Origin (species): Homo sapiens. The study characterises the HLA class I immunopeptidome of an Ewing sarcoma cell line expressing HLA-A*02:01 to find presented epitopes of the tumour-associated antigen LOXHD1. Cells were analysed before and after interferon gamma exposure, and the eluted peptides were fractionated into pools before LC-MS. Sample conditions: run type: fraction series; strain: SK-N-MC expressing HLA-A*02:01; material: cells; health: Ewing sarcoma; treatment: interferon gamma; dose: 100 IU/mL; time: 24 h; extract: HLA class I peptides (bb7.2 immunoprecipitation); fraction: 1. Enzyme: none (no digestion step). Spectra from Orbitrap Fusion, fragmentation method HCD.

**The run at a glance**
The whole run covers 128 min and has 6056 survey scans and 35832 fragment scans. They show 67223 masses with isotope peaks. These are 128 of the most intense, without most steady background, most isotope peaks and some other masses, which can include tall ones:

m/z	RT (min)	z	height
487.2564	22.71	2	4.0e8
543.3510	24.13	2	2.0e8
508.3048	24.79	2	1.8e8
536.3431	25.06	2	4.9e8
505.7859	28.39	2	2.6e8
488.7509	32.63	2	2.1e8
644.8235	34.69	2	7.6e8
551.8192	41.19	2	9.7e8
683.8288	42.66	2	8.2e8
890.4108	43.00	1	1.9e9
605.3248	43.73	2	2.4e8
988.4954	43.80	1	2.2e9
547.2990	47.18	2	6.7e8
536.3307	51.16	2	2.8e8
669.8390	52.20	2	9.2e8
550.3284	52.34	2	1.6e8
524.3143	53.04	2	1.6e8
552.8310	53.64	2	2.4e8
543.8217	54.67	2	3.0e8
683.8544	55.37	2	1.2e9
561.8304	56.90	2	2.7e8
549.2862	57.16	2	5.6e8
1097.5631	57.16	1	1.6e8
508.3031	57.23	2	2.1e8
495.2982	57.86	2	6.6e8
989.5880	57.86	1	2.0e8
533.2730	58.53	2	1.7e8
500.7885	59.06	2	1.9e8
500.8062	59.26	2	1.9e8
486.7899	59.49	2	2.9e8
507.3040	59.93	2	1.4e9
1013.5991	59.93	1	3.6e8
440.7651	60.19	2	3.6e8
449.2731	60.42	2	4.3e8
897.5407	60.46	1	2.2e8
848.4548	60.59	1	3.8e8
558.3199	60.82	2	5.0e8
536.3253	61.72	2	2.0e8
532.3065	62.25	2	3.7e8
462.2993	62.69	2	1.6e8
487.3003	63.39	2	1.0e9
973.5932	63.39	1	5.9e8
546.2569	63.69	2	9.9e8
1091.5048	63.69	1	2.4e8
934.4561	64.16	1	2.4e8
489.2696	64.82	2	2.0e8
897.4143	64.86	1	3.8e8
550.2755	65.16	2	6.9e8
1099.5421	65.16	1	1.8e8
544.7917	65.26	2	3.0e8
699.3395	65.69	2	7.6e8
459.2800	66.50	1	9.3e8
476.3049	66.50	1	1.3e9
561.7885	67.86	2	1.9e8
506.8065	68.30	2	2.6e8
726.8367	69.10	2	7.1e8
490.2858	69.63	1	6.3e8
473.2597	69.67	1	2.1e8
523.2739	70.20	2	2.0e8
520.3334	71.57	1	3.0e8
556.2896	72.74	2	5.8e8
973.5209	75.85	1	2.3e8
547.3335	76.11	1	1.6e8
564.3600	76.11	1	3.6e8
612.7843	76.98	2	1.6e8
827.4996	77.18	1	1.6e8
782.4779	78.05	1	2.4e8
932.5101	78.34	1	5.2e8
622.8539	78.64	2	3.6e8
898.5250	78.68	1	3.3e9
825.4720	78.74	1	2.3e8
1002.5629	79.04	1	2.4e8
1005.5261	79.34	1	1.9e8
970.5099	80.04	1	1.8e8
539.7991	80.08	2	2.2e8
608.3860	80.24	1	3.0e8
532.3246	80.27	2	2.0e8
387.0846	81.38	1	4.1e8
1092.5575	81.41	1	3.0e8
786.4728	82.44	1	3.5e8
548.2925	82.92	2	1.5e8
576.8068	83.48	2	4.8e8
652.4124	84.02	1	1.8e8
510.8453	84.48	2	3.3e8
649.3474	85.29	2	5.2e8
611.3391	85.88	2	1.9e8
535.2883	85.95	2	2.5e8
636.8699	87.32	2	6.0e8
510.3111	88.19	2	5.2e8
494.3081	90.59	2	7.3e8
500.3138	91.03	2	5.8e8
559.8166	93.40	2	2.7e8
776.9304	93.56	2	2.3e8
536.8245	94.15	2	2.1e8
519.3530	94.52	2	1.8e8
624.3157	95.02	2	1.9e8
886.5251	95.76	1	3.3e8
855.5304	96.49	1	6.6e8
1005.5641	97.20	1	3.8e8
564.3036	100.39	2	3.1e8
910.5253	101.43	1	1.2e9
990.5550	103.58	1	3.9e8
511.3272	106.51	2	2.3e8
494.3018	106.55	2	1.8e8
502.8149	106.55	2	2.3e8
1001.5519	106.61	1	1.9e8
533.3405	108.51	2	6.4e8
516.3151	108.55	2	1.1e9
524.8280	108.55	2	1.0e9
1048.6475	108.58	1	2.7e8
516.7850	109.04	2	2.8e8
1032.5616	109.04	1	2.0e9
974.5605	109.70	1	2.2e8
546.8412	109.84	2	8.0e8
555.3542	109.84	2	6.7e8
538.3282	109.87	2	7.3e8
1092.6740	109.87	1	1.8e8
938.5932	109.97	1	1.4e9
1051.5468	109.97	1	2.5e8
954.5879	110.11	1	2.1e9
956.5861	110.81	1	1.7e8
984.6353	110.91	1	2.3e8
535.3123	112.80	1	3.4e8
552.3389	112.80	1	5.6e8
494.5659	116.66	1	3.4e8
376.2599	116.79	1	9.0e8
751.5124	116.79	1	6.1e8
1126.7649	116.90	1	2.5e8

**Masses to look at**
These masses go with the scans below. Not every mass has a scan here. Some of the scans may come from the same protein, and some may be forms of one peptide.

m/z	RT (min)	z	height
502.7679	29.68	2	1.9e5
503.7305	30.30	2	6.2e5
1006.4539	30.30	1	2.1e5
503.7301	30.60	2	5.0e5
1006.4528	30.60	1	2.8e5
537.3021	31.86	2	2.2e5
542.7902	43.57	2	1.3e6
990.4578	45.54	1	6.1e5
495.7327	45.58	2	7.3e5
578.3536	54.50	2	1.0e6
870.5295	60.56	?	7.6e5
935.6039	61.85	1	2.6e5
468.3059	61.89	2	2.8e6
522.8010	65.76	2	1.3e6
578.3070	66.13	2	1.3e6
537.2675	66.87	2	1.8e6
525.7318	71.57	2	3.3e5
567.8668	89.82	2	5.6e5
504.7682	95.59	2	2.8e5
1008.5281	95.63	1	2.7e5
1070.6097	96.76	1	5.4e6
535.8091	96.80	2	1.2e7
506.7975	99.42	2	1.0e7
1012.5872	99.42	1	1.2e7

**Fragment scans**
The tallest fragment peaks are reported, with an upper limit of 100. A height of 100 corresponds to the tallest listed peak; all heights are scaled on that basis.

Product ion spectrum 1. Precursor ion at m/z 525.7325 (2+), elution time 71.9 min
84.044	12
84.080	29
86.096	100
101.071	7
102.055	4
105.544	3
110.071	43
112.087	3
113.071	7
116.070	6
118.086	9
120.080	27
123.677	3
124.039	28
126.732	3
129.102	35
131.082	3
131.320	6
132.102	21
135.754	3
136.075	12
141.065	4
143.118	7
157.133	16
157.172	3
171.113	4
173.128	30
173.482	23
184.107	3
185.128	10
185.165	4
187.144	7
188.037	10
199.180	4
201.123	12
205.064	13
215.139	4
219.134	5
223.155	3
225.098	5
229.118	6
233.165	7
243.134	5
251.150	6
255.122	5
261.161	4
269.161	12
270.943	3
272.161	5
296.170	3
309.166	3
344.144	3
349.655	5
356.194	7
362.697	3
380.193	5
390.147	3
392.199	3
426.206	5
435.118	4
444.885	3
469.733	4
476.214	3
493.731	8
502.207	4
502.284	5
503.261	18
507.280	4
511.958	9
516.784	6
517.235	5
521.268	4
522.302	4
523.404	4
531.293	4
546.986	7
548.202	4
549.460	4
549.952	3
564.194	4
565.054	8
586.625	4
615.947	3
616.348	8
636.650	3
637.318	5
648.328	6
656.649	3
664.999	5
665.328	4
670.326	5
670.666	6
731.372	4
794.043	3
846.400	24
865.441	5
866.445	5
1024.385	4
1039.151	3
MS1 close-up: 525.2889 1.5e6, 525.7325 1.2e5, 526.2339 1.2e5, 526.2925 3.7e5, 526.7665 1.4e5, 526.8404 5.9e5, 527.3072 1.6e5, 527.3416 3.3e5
Fragment matches:
132.10	y1 +I
269.16	y2 +H
356.19	y3 +S
503.26	y4 +F
616.35	y5 +I
731.37	y6 +D
846.40	y7 +D
205.06	b2 +GM[Oxidation]
435.12	b4 +DD
548.20	b5 +I
251.15	y2-H2O
141.07	b2-CH4SO
493.73	prec-CH4SO²⁺
344.14	internal DDI
86.10	imm L/I
110.07	imm H
120.08	imm F
Interpretation: GM[Oxidation]DDIFSHI (99%)

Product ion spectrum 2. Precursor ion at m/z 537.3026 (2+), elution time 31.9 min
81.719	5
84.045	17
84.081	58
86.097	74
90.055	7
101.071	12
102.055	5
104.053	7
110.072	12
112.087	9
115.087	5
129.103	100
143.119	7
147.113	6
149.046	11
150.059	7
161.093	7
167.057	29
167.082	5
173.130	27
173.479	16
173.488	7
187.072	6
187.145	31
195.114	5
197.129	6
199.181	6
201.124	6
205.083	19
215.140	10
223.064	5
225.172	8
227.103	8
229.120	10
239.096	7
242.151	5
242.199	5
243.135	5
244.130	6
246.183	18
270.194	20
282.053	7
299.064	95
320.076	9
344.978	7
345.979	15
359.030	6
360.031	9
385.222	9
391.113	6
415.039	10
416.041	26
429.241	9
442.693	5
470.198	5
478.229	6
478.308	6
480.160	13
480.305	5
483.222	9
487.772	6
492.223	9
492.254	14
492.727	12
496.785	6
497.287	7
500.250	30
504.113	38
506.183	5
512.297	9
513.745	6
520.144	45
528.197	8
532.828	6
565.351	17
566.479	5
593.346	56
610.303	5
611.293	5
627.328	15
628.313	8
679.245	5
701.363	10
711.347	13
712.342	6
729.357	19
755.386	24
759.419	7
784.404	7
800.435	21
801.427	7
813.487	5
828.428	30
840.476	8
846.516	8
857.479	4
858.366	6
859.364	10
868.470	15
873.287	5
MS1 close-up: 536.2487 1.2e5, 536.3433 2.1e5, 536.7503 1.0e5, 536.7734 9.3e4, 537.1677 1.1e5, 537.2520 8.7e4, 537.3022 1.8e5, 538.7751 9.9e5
Fragment matches:
246.18	y2 +KV
270.19	b2 +RI
385.22	b3 +D
500.25	b4 +D
628.31	b5 +Q
729.36	b6 +T
828.43	b7 +V
215.14	y4-NH3²⁺
483.22	b4-NH3
610.30	b5-H2O
711.35	b6-H2O
242.20	a2
701.36	a6
800.44	a7
84.05	imm Q-NH3
84.08	imm K-NH3
86.10	imm L/I
101.07	imm Q
112.09	imm R-NH3
Interpretation: RIDDQTVKV (99%)

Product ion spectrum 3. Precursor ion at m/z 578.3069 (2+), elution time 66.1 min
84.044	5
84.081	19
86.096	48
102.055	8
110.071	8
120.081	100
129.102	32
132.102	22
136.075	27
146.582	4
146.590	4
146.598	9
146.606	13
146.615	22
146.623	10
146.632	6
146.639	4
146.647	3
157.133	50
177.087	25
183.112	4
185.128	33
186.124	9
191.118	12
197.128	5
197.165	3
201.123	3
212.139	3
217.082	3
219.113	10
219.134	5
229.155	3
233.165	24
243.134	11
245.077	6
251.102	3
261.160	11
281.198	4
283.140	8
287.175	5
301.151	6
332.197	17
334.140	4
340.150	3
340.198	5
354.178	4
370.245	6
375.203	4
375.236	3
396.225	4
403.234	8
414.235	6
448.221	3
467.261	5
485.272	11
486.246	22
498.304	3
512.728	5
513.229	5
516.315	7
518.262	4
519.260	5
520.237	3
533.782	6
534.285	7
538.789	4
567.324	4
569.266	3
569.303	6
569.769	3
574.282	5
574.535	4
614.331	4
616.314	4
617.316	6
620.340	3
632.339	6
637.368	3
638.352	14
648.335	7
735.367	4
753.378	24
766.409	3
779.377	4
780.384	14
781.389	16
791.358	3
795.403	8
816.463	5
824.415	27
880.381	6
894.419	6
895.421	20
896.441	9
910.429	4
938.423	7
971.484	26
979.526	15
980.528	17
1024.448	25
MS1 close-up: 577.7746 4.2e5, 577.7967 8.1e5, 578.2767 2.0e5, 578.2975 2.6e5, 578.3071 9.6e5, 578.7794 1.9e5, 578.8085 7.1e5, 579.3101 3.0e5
Fragment matches:
177.09	y2 +SA
340.15	y3 +Y
638.35	y6 +GKL
753.38	y7 +D
824.42	y8 +A
971.48	y9 +F
486.25	y9²⁺
185.13	b2 +AL
332.20	b3 +F
403.23	b4 +A
518.26	b5 +D
816.46	b8 +GKL
979.53	b9 +Y
533.78	b10²⁺ +S
620.34	y6-H2O
735.37	y7-H2O
157.13	a2
375.24	a4
569.30	prec-H2O²⁺
186.12	internal GK
191.12	internal FA-CO
219.11	internal FA
233.17	internal LF-CO
251.10	internal YS
261.16	internal LF
301.15	internal DGK
334.14	internal FAD
414.24	internal DGKL
84.08	imm K-NH3
86.10	imm L/I
120.08	imm F
136.08	imm Y
534.29	b10²⁺ isotope
980.53	b9 isotope
Interpretation: ALFADGKLYSA (99%)
Further peaks fit a co-eluting peptide: KLQDMYDEL (2+, m/z 577.77): y1 132.10, b3 370.25, b4 485.27, b5 616.31, b6 779.38

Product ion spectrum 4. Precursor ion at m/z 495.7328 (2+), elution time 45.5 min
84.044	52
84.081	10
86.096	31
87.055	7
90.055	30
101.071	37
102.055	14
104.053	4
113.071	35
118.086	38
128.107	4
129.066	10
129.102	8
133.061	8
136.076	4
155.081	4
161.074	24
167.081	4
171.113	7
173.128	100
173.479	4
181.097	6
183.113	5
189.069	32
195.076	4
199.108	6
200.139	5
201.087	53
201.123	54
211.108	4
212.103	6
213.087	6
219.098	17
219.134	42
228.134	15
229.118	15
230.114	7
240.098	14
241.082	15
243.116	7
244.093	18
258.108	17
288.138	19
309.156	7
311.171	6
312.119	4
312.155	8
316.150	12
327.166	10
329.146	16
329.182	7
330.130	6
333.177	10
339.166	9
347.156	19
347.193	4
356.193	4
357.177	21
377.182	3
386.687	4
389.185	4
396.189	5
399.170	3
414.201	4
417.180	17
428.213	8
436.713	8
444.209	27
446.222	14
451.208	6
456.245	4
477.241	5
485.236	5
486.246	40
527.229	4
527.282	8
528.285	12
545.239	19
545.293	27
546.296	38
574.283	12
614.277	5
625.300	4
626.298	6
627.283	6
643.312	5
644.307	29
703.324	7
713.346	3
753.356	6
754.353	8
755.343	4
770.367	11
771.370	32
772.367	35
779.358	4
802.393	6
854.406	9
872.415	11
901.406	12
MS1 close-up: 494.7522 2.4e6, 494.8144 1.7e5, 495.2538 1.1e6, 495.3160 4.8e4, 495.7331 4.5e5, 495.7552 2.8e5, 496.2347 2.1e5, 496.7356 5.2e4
Fragment matches:
90.06	y1 +A
219.10	y2 +E
347.16	y3 +Q
446.22	y4 +V
574.28	y5 +Q
703.32	y6 +E
802.39	y7 +V
189.07	b2 +GM
288.14	b3 +V
417.18	b4 +E
545.24	b5 +Q
644.31	b6 +V
772.37	b7 +Q
901.41	b8 +E
201.09	y2-H2O
329.15	y3-H2O
330.13	y3-NH3
428.21	y4-H2O
399.17	b4-H2O
527.23	b5-H2O
626.30	b6-H2O
627.28	b6-NH3
754.35	b7-H2O
755.34	b7-NH3
161.07	a2
389.19	a4
339.17	internal VEQ-H2O
356.19	internal QVQ
357.18	internal VEQ
456.25	internal VEQV
485.24	internal EQVQ
84.04	imm E-H2O
101.07	imm Q
102.06	imm E
104.05	imm M
Interpretation: GMVEQVQEA (99%)

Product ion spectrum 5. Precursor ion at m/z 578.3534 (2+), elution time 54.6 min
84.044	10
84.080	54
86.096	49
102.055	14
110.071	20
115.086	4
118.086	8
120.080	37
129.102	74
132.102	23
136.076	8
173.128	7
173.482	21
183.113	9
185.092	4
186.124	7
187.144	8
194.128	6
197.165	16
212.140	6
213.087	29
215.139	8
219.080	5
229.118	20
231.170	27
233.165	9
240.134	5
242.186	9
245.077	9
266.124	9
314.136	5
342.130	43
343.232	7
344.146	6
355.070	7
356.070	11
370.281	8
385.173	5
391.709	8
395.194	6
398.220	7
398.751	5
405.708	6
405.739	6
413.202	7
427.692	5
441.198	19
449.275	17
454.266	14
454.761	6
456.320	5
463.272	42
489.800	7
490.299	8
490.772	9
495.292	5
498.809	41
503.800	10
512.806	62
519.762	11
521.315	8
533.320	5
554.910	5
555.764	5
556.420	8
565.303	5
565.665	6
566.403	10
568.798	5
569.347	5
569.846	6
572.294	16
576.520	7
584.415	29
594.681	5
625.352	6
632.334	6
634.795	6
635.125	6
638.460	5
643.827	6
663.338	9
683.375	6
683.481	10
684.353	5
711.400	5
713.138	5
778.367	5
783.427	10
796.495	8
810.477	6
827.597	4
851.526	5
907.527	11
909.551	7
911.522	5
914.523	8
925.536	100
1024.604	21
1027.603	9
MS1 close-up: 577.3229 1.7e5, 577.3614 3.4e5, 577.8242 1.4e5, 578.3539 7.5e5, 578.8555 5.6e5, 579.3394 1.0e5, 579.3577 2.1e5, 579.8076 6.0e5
Fragment matches:
132.10	y1 +L
231.17	y2 +V
572.29	y5 +PDE
914.52	y8 +KTL
1027.60	y9 +L
242.19	b2 +KL
370.28	b3 +K
584.42	b5 +TL
796.50	b7 +PD
398.75	b7²⁺
925.54	b8 +E
463.27	b8²⁺
1024.60	b9 +V
512.81	b9²⁺
566.40	b5-H2O
907.53	b8-H2O
454.27	b8-H2O²⁺
454.76	b8-NH3²⁺
503.80	b9-H2O²⁺
556.42	a5
569.35	prec-H2O²⁺
569.85	prec-NH3²⁺
342.13	internal PDE
343.23	internal LKT
344.15	internal DEV
441.20	internal PDEV
456.32	internal LKTL
84.04	imm E-H2O
84.08	imm K-NH3
86.10	imm L/I
102.06	imm E
Interpretation: KLKTLPDEVL (99%)

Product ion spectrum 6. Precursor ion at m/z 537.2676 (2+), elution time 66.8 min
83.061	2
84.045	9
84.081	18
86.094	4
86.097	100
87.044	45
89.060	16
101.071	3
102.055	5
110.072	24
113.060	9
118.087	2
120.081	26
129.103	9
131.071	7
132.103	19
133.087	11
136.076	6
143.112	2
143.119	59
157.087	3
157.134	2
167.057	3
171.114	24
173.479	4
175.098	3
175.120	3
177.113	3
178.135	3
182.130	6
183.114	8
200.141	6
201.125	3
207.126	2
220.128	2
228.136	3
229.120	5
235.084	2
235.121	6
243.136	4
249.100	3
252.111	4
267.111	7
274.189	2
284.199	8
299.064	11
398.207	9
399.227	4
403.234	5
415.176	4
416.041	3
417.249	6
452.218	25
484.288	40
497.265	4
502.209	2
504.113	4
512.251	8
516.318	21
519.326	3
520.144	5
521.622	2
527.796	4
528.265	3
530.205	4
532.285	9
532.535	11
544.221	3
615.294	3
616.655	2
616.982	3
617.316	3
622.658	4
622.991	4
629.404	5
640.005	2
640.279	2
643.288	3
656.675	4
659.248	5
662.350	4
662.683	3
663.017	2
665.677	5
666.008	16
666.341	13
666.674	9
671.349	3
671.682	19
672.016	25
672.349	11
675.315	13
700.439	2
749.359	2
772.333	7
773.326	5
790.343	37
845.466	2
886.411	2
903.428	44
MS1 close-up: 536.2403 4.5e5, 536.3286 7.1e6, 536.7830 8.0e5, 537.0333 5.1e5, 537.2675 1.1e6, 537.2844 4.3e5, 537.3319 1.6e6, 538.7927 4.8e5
Fragment matches:
132.10	y1 +I
398.21	y3 +HE
512.25	y4 +N
675.32	y5 +Y
790.34	y6 +D
903.43	y7 +L
452.22	y7²⁺
171.11	b2 +GI
284.20	b3 +L
399.23	b4 +D
243.14	y2-H2O
772.33	y6-H2O
143.12	a2
528.27	prec-H2O²⁺
201.13	internal LD-CO
229.12	internal LD
249.10	internal HE-H2O
252.11	internal NH
267.11	internal HE
415.18	internal YNH
530.21	internal DYNH
544.22	internal YNHE
84.05	imm E-H2O
86.10	imm L/I
102.06	imm E
110.07	imm H
136.08	imm Y
Interpretation: GILDYNHEI (99%)

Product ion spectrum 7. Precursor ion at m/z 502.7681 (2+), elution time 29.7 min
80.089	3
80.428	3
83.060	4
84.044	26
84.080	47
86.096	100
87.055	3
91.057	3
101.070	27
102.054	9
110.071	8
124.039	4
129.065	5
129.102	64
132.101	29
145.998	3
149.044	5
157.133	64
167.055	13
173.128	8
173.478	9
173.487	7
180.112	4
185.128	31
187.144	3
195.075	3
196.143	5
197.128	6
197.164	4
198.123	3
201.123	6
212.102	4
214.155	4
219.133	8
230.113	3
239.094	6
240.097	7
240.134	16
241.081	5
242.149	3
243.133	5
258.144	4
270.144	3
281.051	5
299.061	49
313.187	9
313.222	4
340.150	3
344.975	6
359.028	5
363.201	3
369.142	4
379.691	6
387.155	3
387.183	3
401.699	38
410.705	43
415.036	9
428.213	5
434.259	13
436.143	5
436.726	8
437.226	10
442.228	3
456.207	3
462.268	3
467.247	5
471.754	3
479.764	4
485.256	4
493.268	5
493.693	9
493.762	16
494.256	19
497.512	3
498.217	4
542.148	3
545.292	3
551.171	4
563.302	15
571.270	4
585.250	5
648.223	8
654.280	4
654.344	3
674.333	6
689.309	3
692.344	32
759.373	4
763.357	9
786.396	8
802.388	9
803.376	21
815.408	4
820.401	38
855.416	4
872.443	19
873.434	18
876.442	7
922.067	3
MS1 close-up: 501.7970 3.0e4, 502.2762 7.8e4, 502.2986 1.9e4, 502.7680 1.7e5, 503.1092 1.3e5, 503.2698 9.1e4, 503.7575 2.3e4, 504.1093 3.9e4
Fragment matches:
132.10	y1 +L
219.13	y2 +S
434.26	y4 +KS
563.30	y5 +E
692.34	y6 +E
820.40	y7 +Q
410.71	y7²⁺
467.25	y8²⁺ +L
185.13	b2 +AL
313.19	b3 +Q
442.23	b4 +E
571.27	b5 +E
786.40	b7 +KS
873.43	b8 +S
201.12	y2-H2O
545.29	y5-H2O
674.33	y6-H2O
802.39	y7-H2O
803.38	y7-NH3
401.70	y7-H2O²⁺
855.42	b8-H2O
428.21	b8-H2O²⁺
157.13	a2
493.76	prec-H2O²⁺
494.26	prec-NH3²⁺
214.16	internal LQ-CO
240.13	internal EK-H2O
242.15	internal LQ
258.14	internal EK
387.18	internal EEK
84.04	imm E-H2O
84.08	imm K-NH3
86.10	imm L/I
101.07	imm Q
102.05	imm E
Interpretation: ALQEEKSSL (99%)

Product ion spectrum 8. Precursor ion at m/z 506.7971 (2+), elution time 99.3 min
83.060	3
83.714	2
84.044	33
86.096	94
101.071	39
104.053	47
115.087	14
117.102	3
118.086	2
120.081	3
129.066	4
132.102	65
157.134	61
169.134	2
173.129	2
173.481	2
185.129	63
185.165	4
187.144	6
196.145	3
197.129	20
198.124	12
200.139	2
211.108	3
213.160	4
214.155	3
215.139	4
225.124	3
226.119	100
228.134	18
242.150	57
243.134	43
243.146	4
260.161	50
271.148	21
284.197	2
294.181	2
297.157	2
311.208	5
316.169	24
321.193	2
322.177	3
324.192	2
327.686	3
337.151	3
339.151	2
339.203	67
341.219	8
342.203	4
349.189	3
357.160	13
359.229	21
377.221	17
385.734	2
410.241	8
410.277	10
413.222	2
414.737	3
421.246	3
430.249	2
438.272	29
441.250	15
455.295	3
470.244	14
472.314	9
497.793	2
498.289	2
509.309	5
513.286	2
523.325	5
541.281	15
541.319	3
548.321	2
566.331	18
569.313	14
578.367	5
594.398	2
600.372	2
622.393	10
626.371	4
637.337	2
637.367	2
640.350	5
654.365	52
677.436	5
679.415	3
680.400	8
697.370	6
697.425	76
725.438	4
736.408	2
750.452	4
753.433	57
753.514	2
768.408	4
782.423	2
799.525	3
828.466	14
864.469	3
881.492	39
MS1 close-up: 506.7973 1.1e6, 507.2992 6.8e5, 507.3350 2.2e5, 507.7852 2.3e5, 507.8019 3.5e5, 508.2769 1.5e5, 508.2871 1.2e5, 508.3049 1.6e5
Fragment matches:
132.10	y1 +L
260.16	y2 +Q
359.23	y3 +V
472.31	y4 +L
600.37	y5 +Q
697.43	y6 +P
828.47	y7 +M
185.13	b2 +AL
316.17	b3 +M
413.22	b4 +P
541.28	b5 +Q
654.37	b6 +L
753.43	b7 +V
881.49	b8 +Q
242.15	y2-H2O
243.13	y2-NH3
341.22	y3-H2O
342.20	y3-NH3
680.40	y6-NH3
637.34	b6-NH3
736.41	b7-NH3
864.47	b8-NH3
157.13	a2
513.29	a5
626.37	a6
725.44	a7
497.79	prec-H2O²⁺
498.29	prec-NH3²⁺
185.17	internal LV-CO
198.12	internal PQ-CO
200.14	internal VQ-CO
213.16	internal LV
226.12	internal PQ
228.13	internal VQ
339.20	internal PQL
357.16	internal MPQ
438.27	internal PQLV
470.24	internal LMPQ
566.33	internal PQLVQ
84.04	imm Q-NH3
86.10	imm L/I
101.07	imm Q
104.05	imm M
Interpretation: ALMPQLVQL (99%)

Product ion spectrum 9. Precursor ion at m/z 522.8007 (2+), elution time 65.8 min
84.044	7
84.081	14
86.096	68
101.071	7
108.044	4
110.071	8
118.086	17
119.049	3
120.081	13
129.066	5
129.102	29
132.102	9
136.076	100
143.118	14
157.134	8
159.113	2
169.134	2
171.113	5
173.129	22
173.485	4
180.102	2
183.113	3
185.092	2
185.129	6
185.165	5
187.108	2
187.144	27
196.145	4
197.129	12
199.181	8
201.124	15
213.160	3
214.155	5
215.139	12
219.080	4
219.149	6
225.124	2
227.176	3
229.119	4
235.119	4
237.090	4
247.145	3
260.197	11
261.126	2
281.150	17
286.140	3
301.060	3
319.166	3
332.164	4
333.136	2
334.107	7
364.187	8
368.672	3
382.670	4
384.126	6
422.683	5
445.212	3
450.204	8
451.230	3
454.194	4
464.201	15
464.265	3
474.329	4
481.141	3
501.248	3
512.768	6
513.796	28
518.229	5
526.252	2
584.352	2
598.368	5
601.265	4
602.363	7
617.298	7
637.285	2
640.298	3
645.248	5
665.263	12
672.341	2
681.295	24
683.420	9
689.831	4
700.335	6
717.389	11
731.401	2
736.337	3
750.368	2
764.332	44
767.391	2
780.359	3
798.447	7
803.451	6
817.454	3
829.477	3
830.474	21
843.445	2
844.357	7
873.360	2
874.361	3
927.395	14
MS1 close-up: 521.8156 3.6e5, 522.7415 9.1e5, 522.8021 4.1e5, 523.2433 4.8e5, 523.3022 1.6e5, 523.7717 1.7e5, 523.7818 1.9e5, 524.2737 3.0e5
Fragment matches:
132.10	y1 +I
260.20	y2 +K
474.33	y4 +TI
803.45	y7 +DDV
225.12	b2-NH3
454.19	b4-H2O
767.39	b7-H2O
101.07	a1
214.16	a2
513.80	prec-H2O²⁺
84.04	imm Q-NH3
84.08	imm K-NH3
86.10	imm L/I
Interpretation: QIDDVTIKI (95%)

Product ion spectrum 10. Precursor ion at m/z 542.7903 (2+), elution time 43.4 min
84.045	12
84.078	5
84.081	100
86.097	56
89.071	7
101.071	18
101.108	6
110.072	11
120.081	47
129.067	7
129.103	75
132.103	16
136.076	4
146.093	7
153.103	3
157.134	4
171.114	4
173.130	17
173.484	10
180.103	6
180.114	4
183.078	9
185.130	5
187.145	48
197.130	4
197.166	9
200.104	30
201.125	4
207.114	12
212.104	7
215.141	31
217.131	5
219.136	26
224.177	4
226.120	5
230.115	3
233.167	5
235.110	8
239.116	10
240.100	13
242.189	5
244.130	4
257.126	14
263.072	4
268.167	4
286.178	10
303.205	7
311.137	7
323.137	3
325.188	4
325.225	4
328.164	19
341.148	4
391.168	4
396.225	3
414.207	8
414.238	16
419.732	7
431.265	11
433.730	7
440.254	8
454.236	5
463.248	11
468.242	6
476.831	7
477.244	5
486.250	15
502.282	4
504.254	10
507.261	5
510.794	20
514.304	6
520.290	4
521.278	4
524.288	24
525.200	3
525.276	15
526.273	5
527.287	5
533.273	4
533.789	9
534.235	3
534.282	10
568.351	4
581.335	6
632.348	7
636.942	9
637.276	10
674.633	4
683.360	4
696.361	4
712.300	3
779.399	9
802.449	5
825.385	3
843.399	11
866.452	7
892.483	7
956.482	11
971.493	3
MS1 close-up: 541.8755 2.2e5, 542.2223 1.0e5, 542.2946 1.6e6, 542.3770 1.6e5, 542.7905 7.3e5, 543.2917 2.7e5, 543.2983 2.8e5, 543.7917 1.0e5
Fragment matches:
132.10	y1 +I
219.14	y2 +S
581.34	y5 +KSF
696.36	y6 +D
843.40	y7 +M[Oxidation]
956.48	y8 +L
242.19	b2 +KL
504.25	b4 +M[Oxidation]D
632.35	b5 +K
866.45	b7 +SF
433.73	b7²⁺
477.24	b8²⁺ +S
201.13	y2-H2O
779.40	y7-CH4SO
825.39	y7-H2O
892.48	y8-CH4SO
224.18	b2-H2O
325.23	b3-CH4SO
440.25	b4-CH4SO
568.35	b5-CH4SO
802.45	b7-CH4SO
468.24	b8-H2O²⁺
101.11	a1
510.79	prec-CH4SO²⁺
533.79	prec-H2O²⁺
534.28	prec-NH3²⁺
391.17	internal M[Oxidation]DK
84.08	imm K-NH3
86.10	imm L/I
120.08	imm F
Interpretation: KLM[Oxidation]DKSFSI (99%)

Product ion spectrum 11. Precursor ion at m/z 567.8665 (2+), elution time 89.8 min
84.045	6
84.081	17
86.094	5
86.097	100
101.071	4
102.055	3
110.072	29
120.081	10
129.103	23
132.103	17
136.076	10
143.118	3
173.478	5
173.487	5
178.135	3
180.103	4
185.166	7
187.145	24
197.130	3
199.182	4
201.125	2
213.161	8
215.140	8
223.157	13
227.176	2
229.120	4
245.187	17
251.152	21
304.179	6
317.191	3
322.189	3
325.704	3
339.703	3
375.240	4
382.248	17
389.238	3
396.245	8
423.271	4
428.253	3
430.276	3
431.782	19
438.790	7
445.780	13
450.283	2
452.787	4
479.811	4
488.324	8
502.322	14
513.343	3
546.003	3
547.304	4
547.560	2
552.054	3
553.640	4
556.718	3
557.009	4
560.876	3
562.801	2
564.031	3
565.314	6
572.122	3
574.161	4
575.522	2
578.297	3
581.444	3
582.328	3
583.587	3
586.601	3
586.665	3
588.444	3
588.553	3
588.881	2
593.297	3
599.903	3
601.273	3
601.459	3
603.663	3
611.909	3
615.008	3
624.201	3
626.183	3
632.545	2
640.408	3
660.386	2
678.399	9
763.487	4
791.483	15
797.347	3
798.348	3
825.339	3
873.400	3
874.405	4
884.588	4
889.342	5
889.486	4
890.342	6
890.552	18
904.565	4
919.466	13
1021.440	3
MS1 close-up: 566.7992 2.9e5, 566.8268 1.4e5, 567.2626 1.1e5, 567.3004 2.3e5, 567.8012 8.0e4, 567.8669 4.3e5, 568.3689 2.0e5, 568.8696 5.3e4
Fragment matches:
132.10	y1 +L
245.19	y2 +L
884.59	y8
251.15	b2 +HL
322.19	b3 +A
450.28	b4 +K
565.31	b5 +D
678.40	b6 +L
339.70	b6²⁺
791.48	b7 +L
396.25	b7²⁺
890.55	b8 +V
445.78	b8²⁺
502.32	b9²⁺ +L
227.18	y2-H2O
304.18	b3-H2O
547.30	b5-H2O
660.39	b6-H2O
223.16	a2
763.49	a7
185.17	internal LV-CO
201.13	internal DL-CO
213.16	internal LV
229.12	internal DL
428.25	internal LAKD
84.08	imm K-NH3
86.10	imm L/I
110.07	imm H
Interpretation: HLAKDLLVLL (99%)

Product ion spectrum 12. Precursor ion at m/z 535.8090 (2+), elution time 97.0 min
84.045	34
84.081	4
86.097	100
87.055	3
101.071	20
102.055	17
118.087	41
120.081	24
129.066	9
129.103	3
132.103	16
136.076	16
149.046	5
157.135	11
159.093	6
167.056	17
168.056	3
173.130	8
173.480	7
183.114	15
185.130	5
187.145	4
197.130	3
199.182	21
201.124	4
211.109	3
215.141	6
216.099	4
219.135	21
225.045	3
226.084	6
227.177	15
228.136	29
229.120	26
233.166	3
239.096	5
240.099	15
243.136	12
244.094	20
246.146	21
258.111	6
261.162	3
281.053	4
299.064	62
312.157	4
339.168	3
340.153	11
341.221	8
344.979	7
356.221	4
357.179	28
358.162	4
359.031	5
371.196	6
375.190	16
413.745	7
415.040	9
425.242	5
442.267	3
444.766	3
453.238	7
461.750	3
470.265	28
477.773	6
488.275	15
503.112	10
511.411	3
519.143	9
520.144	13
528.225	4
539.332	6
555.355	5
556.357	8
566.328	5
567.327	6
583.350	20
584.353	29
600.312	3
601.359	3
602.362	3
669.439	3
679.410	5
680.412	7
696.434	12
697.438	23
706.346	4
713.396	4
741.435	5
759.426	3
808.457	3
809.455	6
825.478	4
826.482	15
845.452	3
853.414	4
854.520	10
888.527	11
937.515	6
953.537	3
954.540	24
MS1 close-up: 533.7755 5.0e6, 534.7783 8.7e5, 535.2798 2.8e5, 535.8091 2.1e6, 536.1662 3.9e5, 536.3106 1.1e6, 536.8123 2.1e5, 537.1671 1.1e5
Fragment matches:
118.09	y1 +V
246.15	y2 +Q
375.19	y3 +E
488.28	y4 +L
601.36	y5 +I
227.18	b2 +LL
341.22	b3 +N
470.27	b4 +E
583.35	b5 +I
696.43	b6 +L
825.48	b7 +E
953.54	b8 +Q
228.14	y2-H2O
229.12	y2-NH3
357.18	y3-H2O
358.16	y3-NH3
453.24	b4-NH3
566.33	b5-NH3
679.41	b6-NH3
808.46	b7-NH3
199.18	a2
442.27	a4
555.36	a5
356.22	internal EIL
371.20	internal LEQ
84.05	imm E-H2O
86.10	imm L/I
87.06	imm N
101.07	imm Q
102.06	imm E
Interpretation: LLNEILEQV (99%)

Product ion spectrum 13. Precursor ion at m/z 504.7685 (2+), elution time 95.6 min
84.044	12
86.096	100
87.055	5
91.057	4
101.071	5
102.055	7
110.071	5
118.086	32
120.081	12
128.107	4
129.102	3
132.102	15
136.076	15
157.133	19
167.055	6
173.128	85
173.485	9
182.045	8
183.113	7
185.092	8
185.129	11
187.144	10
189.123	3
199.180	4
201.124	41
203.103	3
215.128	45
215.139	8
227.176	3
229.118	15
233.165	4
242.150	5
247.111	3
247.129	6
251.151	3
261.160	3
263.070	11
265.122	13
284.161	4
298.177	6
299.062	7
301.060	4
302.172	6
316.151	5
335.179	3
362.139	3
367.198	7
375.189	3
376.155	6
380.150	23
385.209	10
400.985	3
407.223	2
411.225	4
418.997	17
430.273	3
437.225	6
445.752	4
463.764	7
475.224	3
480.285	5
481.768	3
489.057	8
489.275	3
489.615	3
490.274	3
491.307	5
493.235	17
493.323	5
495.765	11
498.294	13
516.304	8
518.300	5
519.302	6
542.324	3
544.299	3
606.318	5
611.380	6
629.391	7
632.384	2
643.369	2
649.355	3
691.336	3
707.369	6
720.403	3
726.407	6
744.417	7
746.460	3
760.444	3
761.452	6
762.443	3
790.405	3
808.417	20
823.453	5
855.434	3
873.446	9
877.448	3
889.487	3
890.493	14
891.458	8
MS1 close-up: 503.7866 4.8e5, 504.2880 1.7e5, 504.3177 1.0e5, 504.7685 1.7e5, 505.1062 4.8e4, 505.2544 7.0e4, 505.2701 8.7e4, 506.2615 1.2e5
Fragment matches:
118.09	y1 +V
265.12	y2 +M[Oxidation]
380.15	y3 +D
493.24	y4 +L
606.32	y5 +I
707.37	y6 +T
808.42	y7 +T
201.12	b2 +SL
302.17	b3 +T
516.30	b5 +TI
629.39	b6 +L
744.42	b7 +D
891.46	b8 +M[Oxidation]
247.11	y2-H2O
316.15	y3-CH4SO
362.14	y3-H2O
475.22	y4-H2O
542.32	y5-CH4SO
643.37	y6-CH4SO
790.41	y7-H2O
183.11	b2-H2O
284.16	b3-H2O
385.21	b4-H2O
498.29	b5-H2O
611.38	b6-H2O
726.41	b7-H2O
873.45	b8-H2O
173.13	a2
495.77	prec-H2O²⁺
185.09	internal TT-H2O
187.14	internal LT-CO
199.18	internal IL-CO
203.10	internal TT
215.14	internal LT
227.18	internal IL
229.12	internal LD
263.07	internal DM[Oxidation]
376.16	internal LDM[Oxidation]
86.10	imm L/I
Interpretation: SLTTILDM[Oxidation]V (99%)

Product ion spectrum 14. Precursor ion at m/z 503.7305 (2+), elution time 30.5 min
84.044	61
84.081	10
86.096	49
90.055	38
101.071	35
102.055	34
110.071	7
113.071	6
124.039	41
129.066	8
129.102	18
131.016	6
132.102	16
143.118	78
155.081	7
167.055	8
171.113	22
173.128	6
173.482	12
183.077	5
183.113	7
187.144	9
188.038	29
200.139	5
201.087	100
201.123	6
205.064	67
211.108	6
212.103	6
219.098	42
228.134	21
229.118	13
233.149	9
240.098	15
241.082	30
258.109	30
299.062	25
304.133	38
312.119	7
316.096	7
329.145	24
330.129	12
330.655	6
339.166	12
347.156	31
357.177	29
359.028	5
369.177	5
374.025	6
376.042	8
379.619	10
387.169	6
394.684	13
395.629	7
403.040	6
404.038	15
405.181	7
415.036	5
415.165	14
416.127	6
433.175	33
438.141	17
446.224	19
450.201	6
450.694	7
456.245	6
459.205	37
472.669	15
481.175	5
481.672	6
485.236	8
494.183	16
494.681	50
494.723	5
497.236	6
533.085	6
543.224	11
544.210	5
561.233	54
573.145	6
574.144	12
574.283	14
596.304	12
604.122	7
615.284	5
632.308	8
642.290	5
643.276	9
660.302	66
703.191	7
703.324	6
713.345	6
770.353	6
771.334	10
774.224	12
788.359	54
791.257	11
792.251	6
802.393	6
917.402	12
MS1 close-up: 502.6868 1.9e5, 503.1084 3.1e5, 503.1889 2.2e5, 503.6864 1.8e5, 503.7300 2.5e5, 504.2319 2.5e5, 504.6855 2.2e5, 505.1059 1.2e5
Compared with scan 4, the neutral mass is about 16.00 Da heavier. Recurring here: scan 4's y1, y2, y3, y4, y5, y6 and y7. Shifted by that mass: that scan's b2 to 205.06, b3 to 304.13, b4 to 433.18, b5 to 561.23, b6 to 660.30.
Fragment matches:
90.06	y1 +A
219.10	y2 +E
347.16	y3 +Q
446.22	y4 +V
574.28	y5 +Q
703.32	y6 +E
802.39	y7 +V
205.06	b2 +GM[Oxidation]
304.13	b3 +V
433.18	b4 +E
561.23	b5 +Q
660.30	b6 +V
788.36	b7 +Q
917.40	b8 +E
201.09	y2-H2O
329.15	y3-H2O
330.13	y3-NH3
369.18	b4-CH4SO
415.17	b4-H2O
497.24	b5-CH4SO
543.22	b5-H2O
544.21	b5-NH3
596.30	b6-CH4SO
642.29	b6-H2O
643.28	b6-NH3
770.35	b7-H2O
771.33	b7-NH3
405.18	a4
632.31	a6
494.72	prec-H2O²⁺
339.17	internal VEQ-H2O
357.18	internal VEQ
456.25	internal VEQV
485.24	internal EQVQ
84.04	imm E-H2O
101.07	imm Q
102.06	imm E
Interpretation: GM[Oxidation]VEQVQEA (99%)

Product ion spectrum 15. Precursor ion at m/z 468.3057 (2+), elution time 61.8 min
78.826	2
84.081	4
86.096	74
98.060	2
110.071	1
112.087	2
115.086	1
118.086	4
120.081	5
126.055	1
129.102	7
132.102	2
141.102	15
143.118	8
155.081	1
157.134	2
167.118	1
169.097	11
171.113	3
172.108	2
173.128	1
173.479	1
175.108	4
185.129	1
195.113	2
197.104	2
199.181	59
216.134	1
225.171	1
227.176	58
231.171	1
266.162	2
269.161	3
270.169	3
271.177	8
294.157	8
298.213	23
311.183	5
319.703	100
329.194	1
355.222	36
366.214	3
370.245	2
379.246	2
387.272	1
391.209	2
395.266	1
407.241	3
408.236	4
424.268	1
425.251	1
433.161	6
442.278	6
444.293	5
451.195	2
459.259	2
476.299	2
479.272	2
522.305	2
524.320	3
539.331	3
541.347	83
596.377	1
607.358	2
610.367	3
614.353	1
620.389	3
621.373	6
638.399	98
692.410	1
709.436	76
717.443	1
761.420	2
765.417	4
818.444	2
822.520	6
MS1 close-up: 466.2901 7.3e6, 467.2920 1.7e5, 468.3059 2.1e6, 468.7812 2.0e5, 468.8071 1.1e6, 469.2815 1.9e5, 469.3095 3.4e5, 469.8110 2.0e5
Fragment matches:
118.09	y1 +V
231.17	y2 +L
387.27	y3 +R
444.29	y4 +G
541.35	y5 +P
271.18	y5²⁺
638.40	y6 +P
319.70	y6²⁺
709.44	y7 +A
355.22	y7²⁺
822.52	y8 +L
227.18	b2 +LL
298.21	b3 +A
395.27	b4 +P
370.25	y3-NH3
524.32	y5-NH3
621.37	y6-NH3
692.41	y7-NH3
199.18	a2
141.10	internal AP-CO
155.08	internal PG
157.13	internal LA-CO
167.12	internal PP-CO
169.10	internal AP
185.13	internal LA
195.11	internal PP
311.18	internal PGR
408.24	internal PPGR
424.27	internal PGRL
86.10	imm L/I
112.09	imm R-NH3
Interpretation: LLAPPGRLV (99%)

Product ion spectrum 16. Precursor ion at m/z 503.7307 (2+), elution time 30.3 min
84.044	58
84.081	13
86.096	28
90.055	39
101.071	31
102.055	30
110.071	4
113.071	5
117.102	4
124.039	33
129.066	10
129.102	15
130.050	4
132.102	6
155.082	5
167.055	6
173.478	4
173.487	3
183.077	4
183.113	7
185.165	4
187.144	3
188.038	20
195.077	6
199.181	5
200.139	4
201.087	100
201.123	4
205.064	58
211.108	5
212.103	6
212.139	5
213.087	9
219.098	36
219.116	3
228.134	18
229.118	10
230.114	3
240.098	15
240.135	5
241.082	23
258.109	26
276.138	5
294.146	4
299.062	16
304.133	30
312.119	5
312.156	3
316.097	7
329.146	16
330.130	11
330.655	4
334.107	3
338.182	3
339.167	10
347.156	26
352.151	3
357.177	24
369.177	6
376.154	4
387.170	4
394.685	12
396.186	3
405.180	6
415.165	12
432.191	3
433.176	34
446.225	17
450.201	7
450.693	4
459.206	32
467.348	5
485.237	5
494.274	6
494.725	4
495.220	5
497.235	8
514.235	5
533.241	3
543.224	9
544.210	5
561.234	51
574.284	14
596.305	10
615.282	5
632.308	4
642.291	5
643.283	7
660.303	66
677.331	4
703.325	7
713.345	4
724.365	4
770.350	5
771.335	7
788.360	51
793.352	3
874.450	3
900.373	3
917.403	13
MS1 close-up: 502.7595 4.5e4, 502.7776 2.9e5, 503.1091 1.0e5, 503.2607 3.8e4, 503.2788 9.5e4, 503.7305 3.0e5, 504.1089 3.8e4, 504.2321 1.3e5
Same precursor as scan 14 and at about the same time. The peaks in common include scan 14's b7, b8, y1, y2, y3, y4, y5 and y6.
Fragment matches:
90.06	y1 +A
219.10	y2 +E
347.16	y3 +Q
446.23	y4 +V
574.28	y5 +Q
703.33	y6 +E
205.06	b2 +GM[Oxidation]
304.13	b3 +V
433.18	b4 +E
561.23	b5 +Q
660.30	b6 +V
788.36	b7 +Q
917.40	b8 +E
201.09	y2-H2O
329.15	y3-H2O
330.13	y3-NH3
240.14	b3-CH4SO
369.18	b4-CH4SO
415.17	b4-H2O
497.24	b5-CH4SO
543.22	b5-H2O
544.21	b5-NH3
596.31	b6-CH4SO
642.29	b6-H2O
724.37	b7-CH4SO
770.35	b7-H2O
771.34	b7-NH3
900.37	b8-NH3
276.14	a3
405.18	a4
533.24	a5
632.31	a6
494.73	prec-H2O²⁺
495.22	prec-NH3²⁺
200.14	internal QV-CO
201.12	internal VE-CO
211.11	internal VE-H2O
228.13	internal QV
229.12	internal VE
230.11	internal EQ-CO
240.10	internal EQ-H2O
258.11	internal EQ
339.17	internal VEQ-H2O
357.18	internal VEQ
376.15	internal M[Oxidation]VE
485.24	internal EQVQ
84.04	imm E-H2O
101.07	imm Q
102.06	imm E
Interpretation: GM[Oxidation]VEQVQEA (99%)

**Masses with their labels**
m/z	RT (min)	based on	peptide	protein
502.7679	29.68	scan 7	ALQEEKSSL	HOOK3
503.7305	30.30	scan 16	GM[Oxidation]VEQVQEA	HECTD4
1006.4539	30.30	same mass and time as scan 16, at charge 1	GM[Oxidation]VEQVQEA	HECTD4
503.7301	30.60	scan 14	GM[Oxidation]VEQVQEA	HECTD4
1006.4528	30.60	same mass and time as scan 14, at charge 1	GM[Oxidation]VEQVQEA	HECTD4
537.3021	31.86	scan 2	RIDDQTVKV	USP10
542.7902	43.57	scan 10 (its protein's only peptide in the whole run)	KLM[Oxidation]DKSFSI	BRWD1 (rests on one peptide)
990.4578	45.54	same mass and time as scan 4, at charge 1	GMVEQVQEA	HECTD4
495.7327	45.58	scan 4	GMVEQVQEA	HECTD4
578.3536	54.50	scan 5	KLKTLPDEVL	API5
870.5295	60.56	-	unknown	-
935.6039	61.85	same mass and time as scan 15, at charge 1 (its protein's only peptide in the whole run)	LLAPPGRLV	KLF2 (rests on one peptide)
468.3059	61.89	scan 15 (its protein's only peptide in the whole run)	LLAPPGRLV	KLF2 (rests on one peptide)
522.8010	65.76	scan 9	QIDDVTIKI	NCAPG
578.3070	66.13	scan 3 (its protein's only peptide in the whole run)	ALFADGKLYSA	SEMA6A (or a close relative) (rests on one peptide)
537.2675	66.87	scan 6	GILDYNHEI	HOOK3
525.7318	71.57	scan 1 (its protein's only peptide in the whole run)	GM[Oxidation]DDIFSHI	DNAJA2 (rests on one peptide)
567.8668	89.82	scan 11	HLAKDLLVLL	NCAPG
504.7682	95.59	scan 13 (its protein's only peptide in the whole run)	SLTTILDM[Oxidation]V	PTPDC1 (rests on one peptide)
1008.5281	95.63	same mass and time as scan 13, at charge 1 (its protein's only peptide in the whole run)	SLTTILDM[Oxidation]V	PTPDC1 (rests on one peptide)
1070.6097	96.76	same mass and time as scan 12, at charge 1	LLNEILEQV	NCAPG
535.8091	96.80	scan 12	LLNEILEQV	NCAPG
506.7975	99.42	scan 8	ALMPQLVQL	HECTD4
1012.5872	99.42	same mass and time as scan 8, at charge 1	ALMPQLVQL	HECTD4

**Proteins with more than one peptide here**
- Scans 4, 8, 14 and 16: 2 peptides of Probable E3 ubiquitin-protein ligase HECTD4 (HECTD4, Q9Y4D8). These scans cover residues 563-571 and 1239-1247 of its 3996 residues.
- Scans 6 and 7: 2 peptides of Protein Hook homolog 3 (HOOK3, Q86VS8). These scans cover residues 82-90 and 208-216 of its 718 residues.
- Scans 9, 11 and 12: 3 peptides of Condensin complex subunit 3 (NCAPG, Q9BPX3). These scans cover residues 631-639 and 862-878 of its 1015 residues.